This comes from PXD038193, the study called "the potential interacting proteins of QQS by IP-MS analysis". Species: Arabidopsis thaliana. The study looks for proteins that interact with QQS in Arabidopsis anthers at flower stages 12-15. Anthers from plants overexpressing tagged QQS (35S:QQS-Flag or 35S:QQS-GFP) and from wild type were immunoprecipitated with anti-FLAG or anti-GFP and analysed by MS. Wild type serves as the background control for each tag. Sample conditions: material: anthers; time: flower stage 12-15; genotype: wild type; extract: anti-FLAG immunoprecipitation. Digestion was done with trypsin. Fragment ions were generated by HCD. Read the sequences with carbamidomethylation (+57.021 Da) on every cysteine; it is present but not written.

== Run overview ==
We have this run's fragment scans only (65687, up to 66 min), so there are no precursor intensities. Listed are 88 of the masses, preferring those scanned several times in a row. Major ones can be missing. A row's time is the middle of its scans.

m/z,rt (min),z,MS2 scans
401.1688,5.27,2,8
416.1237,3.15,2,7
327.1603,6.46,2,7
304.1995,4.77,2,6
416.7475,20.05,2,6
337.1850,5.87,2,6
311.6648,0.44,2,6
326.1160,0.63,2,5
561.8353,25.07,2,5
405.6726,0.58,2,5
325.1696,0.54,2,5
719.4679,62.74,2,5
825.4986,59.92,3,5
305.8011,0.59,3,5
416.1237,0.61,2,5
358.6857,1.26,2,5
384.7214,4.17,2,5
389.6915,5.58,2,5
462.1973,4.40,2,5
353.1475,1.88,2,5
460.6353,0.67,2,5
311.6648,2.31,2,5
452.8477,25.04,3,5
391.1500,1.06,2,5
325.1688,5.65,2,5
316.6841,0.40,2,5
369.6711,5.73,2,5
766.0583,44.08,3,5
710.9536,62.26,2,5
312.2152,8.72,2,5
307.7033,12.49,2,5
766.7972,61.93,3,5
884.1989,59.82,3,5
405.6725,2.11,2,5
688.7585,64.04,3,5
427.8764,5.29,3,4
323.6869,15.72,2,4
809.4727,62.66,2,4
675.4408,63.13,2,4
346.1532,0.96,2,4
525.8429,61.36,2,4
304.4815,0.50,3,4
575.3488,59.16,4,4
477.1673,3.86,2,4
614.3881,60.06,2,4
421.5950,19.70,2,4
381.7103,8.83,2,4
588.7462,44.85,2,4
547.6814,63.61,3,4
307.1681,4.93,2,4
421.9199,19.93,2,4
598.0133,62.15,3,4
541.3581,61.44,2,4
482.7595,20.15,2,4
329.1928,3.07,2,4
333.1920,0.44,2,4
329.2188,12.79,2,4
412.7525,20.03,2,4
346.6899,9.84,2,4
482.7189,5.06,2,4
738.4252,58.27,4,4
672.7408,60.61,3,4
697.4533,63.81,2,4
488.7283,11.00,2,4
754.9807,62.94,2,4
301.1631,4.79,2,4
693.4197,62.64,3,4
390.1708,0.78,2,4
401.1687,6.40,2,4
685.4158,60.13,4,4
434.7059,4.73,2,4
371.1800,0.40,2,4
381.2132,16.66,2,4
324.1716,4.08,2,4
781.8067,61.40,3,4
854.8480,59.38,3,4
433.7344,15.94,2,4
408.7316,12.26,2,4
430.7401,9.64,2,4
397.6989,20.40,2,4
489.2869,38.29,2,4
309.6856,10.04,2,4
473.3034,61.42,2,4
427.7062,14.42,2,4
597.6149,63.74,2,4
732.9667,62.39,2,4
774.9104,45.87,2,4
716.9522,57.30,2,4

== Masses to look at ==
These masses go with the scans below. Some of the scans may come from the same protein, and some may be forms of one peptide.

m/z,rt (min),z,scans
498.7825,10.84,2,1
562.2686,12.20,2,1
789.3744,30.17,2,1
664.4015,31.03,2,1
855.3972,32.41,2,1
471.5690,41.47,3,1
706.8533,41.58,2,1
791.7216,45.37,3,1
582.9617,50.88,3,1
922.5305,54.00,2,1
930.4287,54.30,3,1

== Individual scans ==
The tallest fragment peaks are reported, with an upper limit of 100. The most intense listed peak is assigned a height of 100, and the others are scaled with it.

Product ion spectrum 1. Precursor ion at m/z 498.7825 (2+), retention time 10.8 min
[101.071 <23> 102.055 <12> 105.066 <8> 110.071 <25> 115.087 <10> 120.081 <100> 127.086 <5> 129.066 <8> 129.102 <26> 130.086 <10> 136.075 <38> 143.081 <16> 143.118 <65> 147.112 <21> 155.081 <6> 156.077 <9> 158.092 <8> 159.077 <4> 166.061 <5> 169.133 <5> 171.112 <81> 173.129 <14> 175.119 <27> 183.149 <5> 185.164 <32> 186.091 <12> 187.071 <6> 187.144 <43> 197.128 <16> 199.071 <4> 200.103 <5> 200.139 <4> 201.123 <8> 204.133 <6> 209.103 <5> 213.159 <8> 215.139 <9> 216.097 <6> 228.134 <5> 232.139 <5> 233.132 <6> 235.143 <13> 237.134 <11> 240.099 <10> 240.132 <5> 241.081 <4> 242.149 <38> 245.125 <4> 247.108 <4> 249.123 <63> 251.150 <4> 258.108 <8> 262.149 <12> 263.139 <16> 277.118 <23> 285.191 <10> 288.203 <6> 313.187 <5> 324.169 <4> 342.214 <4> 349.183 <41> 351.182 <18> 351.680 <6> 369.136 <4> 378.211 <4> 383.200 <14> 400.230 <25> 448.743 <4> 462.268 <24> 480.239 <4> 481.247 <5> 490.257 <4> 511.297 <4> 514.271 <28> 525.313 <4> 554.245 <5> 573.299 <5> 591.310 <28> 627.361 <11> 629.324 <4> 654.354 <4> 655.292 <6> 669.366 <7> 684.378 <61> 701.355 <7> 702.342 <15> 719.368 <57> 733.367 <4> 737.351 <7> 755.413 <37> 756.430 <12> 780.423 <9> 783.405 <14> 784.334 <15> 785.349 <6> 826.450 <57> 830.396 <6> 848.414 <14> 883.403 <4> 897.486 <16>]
Annotated peaks:
175.12,y1
400.23,y3
514.27,y4
627.36,y5
684.38,y6
755.41,y7
378.21,y7^2
826.45,y8
897.49,y9
171.11,b2
242.15,b3
313.19,b4
158.09,y1-NH3
383.20,y3-NH3
143.12,a2
285.19,a4
200.10,internal-AAG
101.07,imm Q
Possible peptides:
* VAAAGINPQR: 0.99
From: NAD-dependent malic enzyme 2, mitochondrial (NAD-ME2, Q8L7K9) (or a close relative)

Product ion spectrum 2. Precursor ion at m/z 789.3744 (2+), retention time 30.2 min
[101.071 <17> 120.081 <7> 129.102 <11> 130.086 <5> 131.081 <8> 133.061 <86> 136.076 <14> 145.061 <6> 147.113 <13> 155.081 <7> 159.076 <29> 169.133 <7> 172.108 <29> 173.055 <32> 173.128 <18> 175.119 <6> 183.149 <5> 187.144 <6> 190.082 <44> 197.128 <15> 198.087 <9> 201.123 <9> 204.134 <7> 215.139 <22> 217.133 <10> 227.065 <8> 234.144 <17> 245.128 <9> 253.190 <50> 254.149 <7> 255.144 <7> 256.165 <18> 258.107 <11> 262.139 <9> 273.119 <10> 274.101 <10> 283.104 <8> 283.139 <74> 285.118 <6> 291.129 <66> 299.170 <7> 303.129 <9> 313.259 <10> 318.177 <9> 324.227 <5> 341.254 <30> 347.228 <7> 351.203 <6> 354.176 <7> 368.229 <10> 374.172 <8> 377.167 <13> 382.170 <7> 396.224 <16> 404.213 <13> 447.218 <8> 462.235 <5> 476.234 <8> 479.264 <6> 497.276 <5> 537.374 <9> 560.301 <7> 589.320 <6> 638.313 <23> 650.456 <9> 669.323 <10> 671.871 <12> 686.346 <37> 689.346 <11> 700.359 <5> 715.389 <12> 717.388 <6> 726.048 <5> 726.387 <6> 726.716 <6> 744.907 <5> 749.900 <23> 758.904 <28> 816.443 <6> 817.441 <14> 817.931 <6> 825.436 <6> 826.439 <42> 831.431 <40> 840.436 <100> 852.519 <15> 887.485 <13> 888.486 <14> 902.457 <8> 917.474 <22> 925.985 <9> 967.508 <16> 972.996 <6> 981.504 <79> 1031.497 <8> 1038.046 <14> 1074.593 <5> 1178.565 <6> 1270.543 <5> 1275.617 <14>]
Annotated peaks:
147.11,y1
204.13,y2
318.18,y3
447.22,y4
560.30,y5
689.35,y6
902.46,y8
1031.50,y9
1178.57,y10
1275.62,y11
638.31,y11^2
159.08,b2
303.13,b4
129.10,y1-H2O
130.09,y1-NH3
198.09,b3-H2O
285.12,b4-H2O
382.17,b5-H2O
131.08,a2
120.08,imm F
Possible peptides:
* ASGSPFENVELENGK: 0.90
From: NAD-dependent malic enzyme 2, mitochondrial (NAD-ME2, Q8L7K9)

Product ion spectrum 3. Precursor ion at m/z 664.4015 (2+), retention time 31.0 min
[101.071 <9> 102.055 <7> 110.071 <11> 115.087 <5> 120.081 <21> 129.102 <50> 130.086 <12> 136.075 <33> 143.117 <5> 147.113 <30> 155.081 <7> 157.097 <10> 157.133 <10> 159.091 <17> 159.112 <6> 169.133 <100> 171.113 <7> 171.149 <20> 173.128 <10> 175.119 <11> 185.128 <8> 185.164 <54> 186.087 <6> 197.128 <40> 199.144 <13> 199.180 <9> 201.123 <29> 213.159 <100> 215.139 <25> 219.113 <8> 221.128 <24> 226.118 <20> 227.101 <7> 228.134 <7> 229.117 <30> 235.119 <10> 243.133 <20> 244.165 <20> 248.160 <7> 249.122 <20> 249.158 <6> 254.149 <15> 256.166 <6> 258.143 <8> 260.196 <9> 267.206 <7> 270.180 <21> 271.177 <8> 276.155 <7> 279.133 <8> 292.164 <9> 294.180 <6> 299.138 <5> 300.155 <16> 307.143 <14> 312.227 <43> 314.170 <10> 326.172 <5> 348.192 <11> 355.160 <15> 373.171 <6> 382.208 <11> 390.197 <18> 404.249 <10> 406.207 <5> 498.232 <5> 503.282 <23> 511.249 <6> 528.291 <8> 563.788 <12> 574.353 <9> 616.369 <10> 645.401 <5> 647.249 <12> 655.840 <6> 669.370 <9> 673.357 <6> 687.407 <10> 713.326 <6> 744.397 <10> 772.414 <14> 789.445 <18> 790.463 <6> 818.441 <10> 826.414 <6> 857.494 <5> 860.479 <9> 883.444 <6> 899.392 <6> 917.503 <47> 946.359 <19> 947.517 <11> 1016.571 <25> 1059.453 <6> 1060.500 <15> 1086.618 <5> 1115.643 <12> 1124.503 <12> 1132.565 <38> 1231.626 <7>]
Annotated peaks:
147.11,y1
248.16,y2
404.25,y4
574.35,y6
789.45,y9
860.48,y10
917.50,y11
1016.57,y12
1115.64,y13
213.16,b2
312.23,b3
129.10,y1-H2O
130.09,y1-NH3
772.41,y9-NH3
185.16,a2
186.09,internal-GAG
228.13,internal-VGA
256.17,internal-VVG
258.14,internal-GVT
270.18,internal-LGV
Possible peptides:
* IVVVGAGSAGLGVTK: 0.99
From: NAD-dependent malic enzyme 2, mitochondrial (NAD-ME2, Q8L7K9)

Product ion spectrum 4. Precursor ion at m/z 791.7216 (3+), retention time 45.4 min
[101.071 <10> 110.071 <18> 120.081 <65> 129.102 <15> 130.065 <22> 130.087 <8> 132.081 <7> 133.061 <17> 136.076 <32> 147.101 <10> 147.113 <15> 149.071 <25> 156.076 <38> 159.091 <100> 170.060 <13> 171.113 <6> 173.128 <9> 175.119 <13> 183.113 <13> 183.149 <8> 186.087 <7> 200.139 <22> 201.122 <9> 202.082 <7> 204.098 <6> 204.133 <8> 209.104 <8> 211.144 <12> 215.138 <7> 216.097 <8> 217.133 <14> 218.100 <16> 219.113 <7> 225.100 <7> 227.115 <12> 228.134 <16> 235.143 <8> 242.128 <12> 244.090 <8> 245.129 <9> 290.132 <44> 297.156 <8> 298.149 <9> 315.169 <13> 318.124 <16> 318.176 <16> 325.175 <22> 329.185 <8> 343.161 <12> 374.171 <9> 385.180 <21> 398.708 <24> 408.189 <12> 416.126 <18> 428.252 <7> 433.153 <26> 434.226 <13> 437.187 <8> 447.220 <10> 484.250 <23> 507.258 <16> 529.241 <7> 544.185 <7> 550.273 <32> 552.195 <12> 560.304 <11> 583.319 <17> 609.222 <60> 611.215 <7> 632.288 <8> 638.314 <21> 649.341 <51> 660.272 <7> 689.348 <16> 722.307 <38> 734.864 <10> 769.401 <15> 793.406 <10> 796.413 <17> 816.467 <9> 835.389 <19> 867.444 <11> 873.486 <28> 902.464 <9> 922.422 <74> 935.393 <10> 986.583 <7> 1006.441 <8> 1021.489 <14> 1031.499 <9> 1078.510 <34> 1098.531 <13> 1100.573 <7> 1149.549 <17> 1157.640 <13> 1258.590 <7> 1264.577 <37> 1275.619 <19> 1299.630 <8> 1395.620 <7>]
Relative to scan 2, the neutral mass is about 795.41 Da heavier. Shared peaks include that scan's y3, y4, y5, y6, y8, y9, y11 and y11^2. Shifted by that mass: that scan's b4 to 1098.53 (b12 here).
Annotated peaks:
147.11,y1
204.13,y2
318.18,y3
447.22,y4
560.30,y5
689.35,y6
902.46,y8
1031.50,y9
1275.62,y11
638.31,y11^2
209.10,b2
437.19,b5
550.27,b6
649.34,b7
325.18,b7^2
796.41,b8
398.71,b8^2
867.44,b9
434.23,b9^2
1098.53,b12
129.10,y1-H2O
130.09,y1-NH3
1258.59,y11-NH3
186.09,internal-AGG
216.10,internal-ASG
343.16,internal-ENV
374.17,internal-PFE
110.07,imm H
120.08,imm F
Possible peptides:
* HAGGNIVFASGSPFENVELENGK: 0.99
From: NAD-dependent malic enzyme 2, mitochondrial (NAD-ME2, Q8L7K9)

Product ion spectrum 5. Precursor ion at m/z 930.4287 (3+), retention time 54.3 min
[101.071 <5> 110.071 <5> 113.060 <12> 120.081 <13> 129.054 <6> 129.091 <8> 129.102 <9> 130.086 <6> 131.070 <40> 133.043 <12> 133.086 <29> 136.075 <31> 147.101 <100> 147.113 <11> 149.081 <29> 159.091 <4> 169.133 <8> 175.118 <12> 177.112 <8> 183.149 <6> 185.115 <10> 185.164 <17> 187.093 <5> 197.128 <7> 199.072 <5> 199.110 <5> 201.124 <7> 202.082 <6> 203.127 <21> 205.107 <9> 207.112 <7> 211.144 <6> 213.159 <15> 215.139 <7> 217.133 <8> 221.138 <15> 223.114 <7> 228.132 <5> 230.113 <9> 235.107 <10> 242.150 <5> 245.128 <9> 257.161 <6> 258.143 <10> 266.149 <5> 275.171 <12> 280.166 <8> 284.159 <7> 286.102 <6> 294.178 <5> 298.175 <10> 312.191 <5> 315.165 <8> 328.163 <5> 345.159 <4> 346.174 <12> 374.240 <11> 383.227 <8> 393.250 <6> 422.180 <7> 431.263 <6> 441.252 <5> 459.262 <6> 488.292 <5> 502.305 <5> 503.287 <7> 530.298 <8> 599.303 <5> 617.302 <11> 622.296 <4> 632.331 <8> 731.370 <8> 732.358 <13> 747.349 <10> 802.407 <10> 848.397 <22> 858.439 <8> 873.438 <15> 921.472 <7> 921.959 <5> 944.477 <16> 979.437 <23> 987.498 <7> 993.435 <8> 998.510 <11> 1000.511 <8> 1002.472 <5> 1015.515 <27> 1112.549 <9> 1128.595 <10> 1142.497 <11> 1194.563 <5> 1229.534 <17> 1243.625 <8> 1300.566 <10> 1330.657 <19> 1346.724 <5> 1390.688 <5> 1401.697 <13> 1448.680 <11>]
Annotated peaks:
147.11,y1
275.17,y2
374.24,y3
503.29,y4
632.33,y5
747.35,y6
848.40,y7
979.44,y8
1142.50,y9
1229.53,y10
1300.57,y11
213.16,b2
617.30,b6
858.44,b8
1000.51,b10
129.10,y1-H2O
130.09,y1-NH3
257.16,y2-H2O
258.14,y2-NH3
185.16,a2
230.11,internal-AAS
345.16,internal-CLA
101.07,imm Q
133.04,imm C(cam)
136.08,imm Y
Possible peptides:
* IVTDGMLQAASECLASYMTDEEVQK: 0.99
From: NAD-dependent malic enzyme 2, mitochondrial (NAD-ME2, Q8L7K9)

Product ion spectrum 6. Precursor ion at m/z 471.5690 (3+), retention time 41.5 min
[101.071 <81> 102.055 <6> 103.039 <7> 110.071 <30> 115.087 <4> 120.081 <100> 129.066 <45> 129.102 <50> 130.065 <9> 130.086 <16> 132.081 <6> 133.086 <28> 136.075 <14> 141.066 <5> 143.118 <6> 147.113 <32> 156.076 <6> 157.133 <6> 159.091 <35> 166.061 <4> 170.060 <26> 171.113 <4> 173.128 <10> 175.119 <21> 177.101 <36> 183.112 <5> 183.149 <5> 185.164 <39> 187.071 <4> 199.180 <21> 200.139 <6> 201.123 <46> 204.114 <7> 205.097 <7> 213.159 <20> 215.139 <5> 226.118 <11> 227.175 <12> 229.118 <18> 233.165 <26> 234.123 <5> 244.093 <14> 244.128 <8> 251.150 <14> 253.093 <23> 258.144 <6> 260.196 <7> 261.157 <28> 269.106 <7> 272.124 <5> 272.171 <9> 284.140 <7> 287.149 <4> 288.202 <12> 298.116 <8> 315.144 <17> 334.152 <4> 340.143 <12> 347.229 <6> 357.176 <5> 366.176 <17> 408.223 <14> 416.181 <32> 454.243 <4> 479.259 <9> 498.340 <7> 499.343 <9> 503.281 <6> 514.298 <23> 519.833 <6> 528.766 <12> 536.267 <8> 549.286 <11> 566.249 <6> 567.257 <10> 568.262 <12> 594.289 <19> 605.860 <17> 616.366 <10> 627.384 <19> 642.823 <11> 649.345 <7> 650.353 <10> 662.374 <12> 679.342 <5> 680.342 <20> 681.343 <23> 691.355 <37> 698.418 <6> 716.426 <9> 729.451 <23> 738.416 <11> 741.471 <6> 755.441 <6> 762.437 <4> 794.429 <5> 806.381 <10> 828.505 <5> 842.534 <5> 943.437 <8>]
Annotated peaks:
147.11,y1
261.16,y2
408.22,y3
691.36,y5
806.38,y6
943.44,y7
528.77,y8^2
642.82,y10^2
129.07,b2
244.09,b3
357.18,b4
129.10,y1-H2O
130.09,y1-NH3
244.13,y2-NH3
101.07,a2
366.18,internal-LHD
479.26,internal-DILH
110.07,imm H
120.08,imm F
159.09,imm W
Possible peptides:
* GADILHDPWFNK: 0.99
From: NAD-dependent malic enzyme 2, mitochondrial (NAD-ME2, Q8L7K9)
Probable second peptide in the scan: MHAPVLVLSDSLK, 3+, precursor 470.60. Ions: y2 260.20, b2 269.11, b3 340.14, y3 347.23, b5 536.27, y5 549.29, b6 649.35, y6 662.37

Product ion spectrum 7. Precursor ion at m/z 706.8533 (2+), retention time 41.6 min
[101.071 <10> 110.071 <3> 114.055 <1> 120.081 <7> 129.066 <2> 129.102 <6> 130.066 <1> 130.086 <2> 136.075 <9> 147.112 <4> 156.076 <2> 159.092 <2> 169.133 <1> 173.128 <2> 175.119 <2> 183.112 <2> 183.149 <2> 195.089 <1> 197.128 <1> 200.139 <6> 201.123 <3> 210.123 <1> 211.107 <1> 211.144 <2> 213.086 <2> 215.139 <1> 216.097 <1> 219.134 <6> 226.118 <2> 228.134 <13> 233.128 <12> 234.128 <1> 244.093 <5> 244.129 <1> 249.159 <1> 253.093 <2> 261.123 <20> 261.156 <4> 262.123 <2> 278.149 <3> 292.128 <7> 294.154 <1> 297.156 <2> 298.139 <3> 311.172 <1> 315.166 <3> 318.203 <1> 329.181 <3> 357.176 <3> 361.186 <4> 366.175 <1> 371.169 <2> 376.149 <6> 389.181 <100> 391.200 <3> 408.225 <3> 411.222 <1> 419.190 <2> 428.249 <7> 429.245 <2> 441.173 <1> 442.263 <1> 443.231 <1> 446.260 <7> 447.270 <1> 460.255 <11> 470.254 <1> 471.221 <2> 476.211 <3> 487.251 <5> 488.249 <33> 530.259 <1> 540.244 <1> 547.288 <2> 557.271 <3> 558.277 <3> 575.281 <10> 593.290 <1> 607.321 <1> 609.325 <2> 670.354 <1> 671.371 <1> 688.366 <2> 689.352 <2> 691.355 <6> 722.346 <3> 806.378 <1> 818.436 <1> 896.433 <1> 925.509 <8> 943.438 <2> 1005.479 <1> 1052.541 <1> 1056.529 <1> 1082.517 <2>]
Same neutral mass as scan 6, in a different charge state and at about the same time. Recurring here: that scan's b3, b4, y1, y2, y3, y5, y6 and y7.
Annotated peaks:
147.11,y1
261.16,y2
408.23,y3
691.36,y5
806.38,y6
943.44,y7
1056.53,y8
129.07,b2
244.09,b3
357.18,b4
607.32,b6
722.35,b7
1005.48,b9
129.10,y1-H2O
130.09,y1-NH3
244.13,y2-NH3
391.20,y3-NH3
101.07,a2
216.10,a3
329.18,a4
110.07,imm H
120.08,imm F
159.09,imm W
Possible peptides:
* GADILHDPWFNK: 0.99
From: NAD-dependent malic enzyme 2, mitochondrial (NAD-ME2, Q8L7K9)

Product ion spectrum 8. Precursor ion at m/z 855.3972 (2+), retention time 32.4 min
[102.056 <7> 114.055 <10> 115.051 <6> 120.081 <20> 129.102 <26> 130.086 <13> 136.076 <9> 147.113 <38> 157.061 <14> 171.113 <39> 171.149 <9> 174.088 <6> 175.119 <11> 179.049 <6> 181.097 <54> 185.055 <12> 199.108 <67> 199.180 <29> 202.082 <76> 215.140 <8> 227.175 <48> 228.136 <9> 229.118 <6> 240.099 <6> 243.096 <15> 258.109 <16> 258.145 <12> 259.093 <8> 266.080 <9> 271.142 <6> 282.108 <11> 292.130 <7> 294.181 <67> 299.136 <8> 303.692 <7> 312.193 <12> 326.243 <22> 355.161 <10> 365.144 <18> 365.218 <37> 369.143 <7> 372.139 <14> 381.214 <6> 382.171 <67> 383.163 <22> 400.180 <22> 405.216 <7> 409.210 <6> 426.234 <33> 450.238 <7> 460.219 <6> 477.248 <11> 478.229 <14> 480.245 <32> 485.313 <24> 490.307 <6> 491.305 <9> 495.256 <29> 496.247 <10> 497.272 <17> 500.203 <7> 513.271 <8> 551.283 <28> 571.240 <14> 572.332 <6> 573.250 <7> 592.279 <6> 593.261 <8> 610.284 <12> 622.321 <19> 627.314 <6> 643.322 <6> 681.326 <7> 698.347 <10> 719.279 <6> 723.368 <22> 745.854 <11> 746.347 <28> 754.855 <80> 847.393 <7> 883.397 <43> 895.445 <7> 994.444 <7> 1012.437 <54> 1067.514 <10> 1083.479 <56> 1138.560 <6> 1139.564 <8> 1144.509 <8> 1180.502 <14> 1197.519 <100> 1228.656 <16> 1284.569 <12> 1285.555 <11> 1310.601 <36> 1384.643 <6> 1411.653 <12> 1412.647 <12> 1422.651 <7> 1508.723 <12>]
Annotated peaks:
147.11,y1
294.18,y2
365.22,y3
480.25,y4
551.28,y5
622.32,y6
723.37,y7
883.40,y8
1012.44,y9
1083.48,y10
1197.52,y11
1310.60,y12
1411.65,y13
754.86,y14^2
202.08,b2
299.14,b3
400.18,b4
513.27,b5
627.31,b6
698.35,b7
129.10,y1-H2O
130.09,y1-NH3
1180.50,y11-NH3
745.85,y14-H2O^2
746.35,y14-NH3^2
185.06,b2-NH3
282.11,b3-NH3
382.17,b4-H2O
495.26,b5-H2O
610.28,b6-NH3
681.33,b7-NH3
174.09,a2
271.14,a3
171.11,internal-PT-CO
181.10,internal-PT-H2O
199.11,internal-PT
215.14,internal-TL
228.14,internal-LN
258.11,internal-AAD
312.19,internal-PTL
426.23,internal-NPTL
497.27,internal-PTLNA
102.06,imm E
120.08,imm F
1412.65,y13 M+1
Possible peptides:
* SNPTLNAECTAADAFK: 0.99
From: NAD-dependent malic enzyme 2, mitochondrial (NAD-ME2, Q8L7K9)

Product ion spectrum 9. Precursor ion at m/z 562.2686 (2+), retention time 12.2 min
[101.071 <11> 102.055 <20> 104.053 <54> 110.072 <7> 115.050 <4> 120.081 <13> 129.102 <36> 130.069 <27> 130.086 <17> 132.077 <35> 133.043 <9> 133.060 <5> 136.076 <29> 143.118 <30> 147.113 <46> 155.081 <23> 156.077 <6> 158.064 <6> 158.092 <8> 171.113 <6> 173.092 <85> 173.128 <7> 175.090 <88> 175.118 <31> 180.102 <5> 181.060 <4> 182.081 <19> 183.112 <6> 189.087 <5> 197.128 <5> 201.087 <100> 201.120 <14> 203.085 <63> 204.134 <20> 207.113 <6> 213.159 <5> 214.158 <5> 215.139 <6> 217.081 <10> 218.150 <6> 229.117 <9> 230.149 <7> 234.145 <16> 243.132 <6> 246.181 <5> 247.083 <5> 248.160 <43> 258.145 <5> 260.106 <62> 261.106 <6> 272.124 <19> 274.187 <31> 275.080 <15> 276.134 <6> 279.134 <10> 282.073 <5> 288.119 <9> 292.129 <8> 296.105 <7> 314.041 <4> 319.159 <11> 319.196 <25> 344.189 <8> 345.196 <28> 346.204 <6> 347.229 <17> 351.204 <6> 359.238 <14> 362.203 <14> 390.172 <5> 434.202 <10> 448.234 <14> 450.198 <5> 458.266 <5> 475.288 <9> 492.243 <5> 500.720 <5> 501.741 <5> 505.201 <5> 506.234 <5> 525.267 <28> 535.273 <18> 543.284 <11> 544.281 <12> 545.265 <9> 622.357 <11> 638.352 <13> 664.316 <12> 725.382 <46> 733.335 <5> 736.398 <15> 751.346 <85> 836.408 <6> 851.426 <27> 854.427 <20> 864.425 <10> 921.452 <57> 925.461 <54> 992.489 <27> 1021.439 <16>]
Annotated peaks:
147.11,y1
248.16,y2
319.20,y3
535.27,y5
664.32,y6
751.35,y7
864.43,y8
921.45,y9
992.49,y10
203.09,b2
260.11,b3
129.10,y1-H2O
130.09,y1-NH3
230.15,y2-H2O
733.34,y7-H2O
175.09,a2
258.15,internal-GIS
288.12,internal-SEA
102.06,imm E
104.05,imm M
Possible peptides:
* MAGISESEATK: 0.99
From: NAD-dependent malic enzyme 2, mitochondrial (NAD-ME2, Q8L7K9)

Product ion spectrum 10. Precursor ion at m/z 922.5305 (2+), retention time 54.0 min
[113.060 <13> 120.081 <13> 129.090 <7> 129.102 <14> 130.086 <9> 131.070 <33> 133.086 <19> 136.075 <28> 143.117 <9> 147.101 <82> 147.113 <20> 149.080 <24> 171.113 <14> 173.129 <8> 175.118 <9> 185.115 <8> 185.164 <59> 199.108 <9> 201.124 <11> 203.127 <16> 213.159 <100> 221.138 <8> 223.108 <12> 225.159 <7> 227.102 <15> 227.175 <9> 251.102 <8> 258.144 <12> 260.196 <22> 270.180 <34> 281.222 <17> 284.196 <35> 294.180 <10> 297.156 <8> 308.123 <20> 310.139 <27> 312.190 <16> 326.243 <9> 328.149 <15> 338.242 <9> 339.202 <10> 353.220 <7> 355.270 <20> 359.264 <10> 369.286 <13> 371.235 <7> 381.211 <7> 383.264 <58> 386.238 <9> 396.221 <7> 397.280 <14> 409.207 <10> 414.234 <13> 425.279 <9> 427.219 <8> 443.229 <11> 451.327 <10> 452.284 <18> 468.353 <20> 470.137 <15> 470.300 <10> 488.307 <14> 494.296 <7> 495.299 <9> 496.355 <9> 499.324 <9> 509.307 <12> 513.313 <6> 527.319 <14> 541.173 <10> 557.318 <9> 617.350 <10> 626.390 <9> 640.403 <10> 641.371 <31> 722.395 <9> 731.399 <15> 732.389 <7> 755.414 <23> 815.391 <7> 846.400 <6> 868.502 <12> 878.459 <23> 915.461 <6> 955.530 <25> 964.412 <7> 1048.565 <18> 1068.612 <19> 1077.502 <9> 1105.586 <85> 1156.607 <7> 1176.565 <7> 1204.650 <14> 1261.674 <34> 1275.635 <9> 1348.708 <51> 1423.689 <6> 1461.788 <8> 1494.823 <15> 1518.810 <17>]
Annotated peaks:
147.11,y1
260.20,y2
359.26,y3
488.31,y4
617.35,y5
878.46,y7
1048.57,y9
1105.59,y10
1204.65,y11
1261.67,y12
1348.71,y13
1461.79,y14
1518.81,y15
213.16,b2
326.24,b3
383.26,b4
640.40,b7
129.10,y1-H2O
130.09,y1-NH3
470.30,y4-H2O
722.40,y14-H2O^2
185.16,a2
355.27,a4
258.14,internal-GLS
284.20,internal-LLG
397.28,internal-LLGL
120.08,imm F
Possible peptides:
* VLLGLSGVGGIFNEEVLK: 0.99
From: NAD-dependent malic enzyme 2, mitochondrial (NAD-ME2, Q8L7K9)

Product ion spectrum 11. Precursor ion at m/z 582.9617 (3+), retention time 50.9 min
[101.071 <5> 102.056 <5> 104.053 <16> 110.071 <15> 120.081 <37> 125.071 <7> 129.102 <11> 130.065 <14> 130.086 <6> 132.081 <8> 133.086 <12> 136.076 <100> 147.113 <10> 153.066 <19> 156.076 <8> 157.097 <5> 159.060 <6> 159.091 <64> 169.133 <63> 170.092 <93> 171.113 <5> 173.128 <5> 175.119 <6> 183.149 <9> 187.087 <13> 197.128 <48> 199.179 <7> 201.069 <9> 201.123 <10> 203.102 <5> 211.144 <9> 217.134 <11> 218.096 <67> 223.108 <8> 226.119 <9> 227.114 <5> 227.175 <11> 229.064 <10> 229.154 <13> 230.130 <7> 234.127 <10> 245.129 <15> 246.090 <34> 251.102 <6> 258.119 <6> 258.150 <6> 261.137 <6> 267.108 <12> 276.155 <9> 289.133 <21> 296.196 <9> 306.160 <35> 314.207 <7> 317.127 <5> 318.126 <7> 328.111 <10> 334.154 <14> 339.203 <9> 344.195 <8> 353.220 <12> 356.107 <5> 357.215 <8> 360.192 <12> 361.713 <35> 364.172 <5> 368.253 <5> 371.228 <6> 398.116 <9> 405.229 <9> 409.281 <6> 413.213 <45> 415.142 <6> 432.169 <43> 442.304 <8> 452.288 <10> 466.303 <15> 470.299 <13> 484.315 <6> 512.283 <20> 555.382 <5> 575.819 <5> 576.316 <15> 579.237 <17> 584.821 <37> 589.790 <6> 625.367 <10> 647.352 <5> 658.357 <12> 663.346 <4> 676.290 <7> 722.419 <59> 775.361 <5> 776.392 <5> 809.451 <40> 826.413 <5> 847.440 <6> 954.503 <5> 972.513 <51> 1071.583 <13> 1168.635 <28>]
Annotated peaks:
147.11,y1
276.16,y2
413.21,y3
512.28,y4
625.37,y5
722.42,y6
361.71,y6^2
809.45,y7
405.23,y7^2
972.51,y8
1071.58,y9
1168.64,y10
584.82,y10^2
658.36,y11^2
246.09,b2
432.17,b3
579.24,b4
676.29,b5
775.36,b6
129.10,y1-H2O
130.09,y1-NH3
954.50,y8-H2O
575.82,y10-H2O^2
229.06,b2-NH3
415.14,b3-NH3
218.10,a2
169.13,internal-PV-CO
183.15,internal-PL-CO
197.13,internal-PV
211.14,internal-PL
217.13,internal-FP-CO
223.11,internal-YS-CO
245.13,internal-FP
251.10,internal-YS
267.11,internal-HE
306.16,internal-WF-CO
318.13,internal-MW
334.15,internal-WF
344.20,internal-FPV
360.19,internal-PVY
576.32,internal-PLVHE
102.06,imm E
104.05,imm M
110.07,imm H
120.08,imm F
136.08,imm Y
159.09,imm W
Possible peptides:
* NMWFPVYSPLVHEK: 0.99
From: NAD-dependent malic enzyme 2, mitochondrial (NAD-ME2, Q8L7K9)

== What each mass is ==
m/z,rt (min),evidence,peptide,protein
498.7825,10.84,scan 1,VAAAGINPQR,NAD-ME2 (or a close relative)
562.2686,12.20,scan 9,MAGISESEATK,NAD-ME2
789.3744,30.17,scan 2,ASGSPFENVELENGK,NAD-ME2
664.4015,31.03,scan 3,IVVVGAGSAGLGVTK,NAD-ME2
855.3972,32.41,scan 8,SNPTLNAECTAADAFK,NAD-ME2
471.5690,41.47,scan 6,GADILHDPWFNK,NAD-ME2
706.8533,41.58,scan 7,GADILHDPWFNK,NAD-ME2
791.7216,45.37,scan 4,HAGGNIVFASGSPFENVELENGK,NAD-ME2
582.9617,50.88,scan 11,NMWFPVYSPLVHEK,NAD-ME2
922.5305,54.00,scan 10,VLLGLSGVGGIFNEEVLK,NAD-ME2
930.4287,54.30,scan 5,IVTDGMLQAASECLASYMTDEEVQK,NAD-ME2

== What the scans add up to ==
- Scans 1, 2, 3, 4, 5, 6, 7, 8, 9, 10 and 11: 10 peptides of NAD-dependent malic enzyme 2, mitochondrial (NAD-ME2, Q8L7K9). These scans cover residues 39-50, 212-221, 333-347, 356-366, 415-432, 448-486, 513-537 and 594-607 of its 607 residues. 1 of the peptides could also come from a close relative.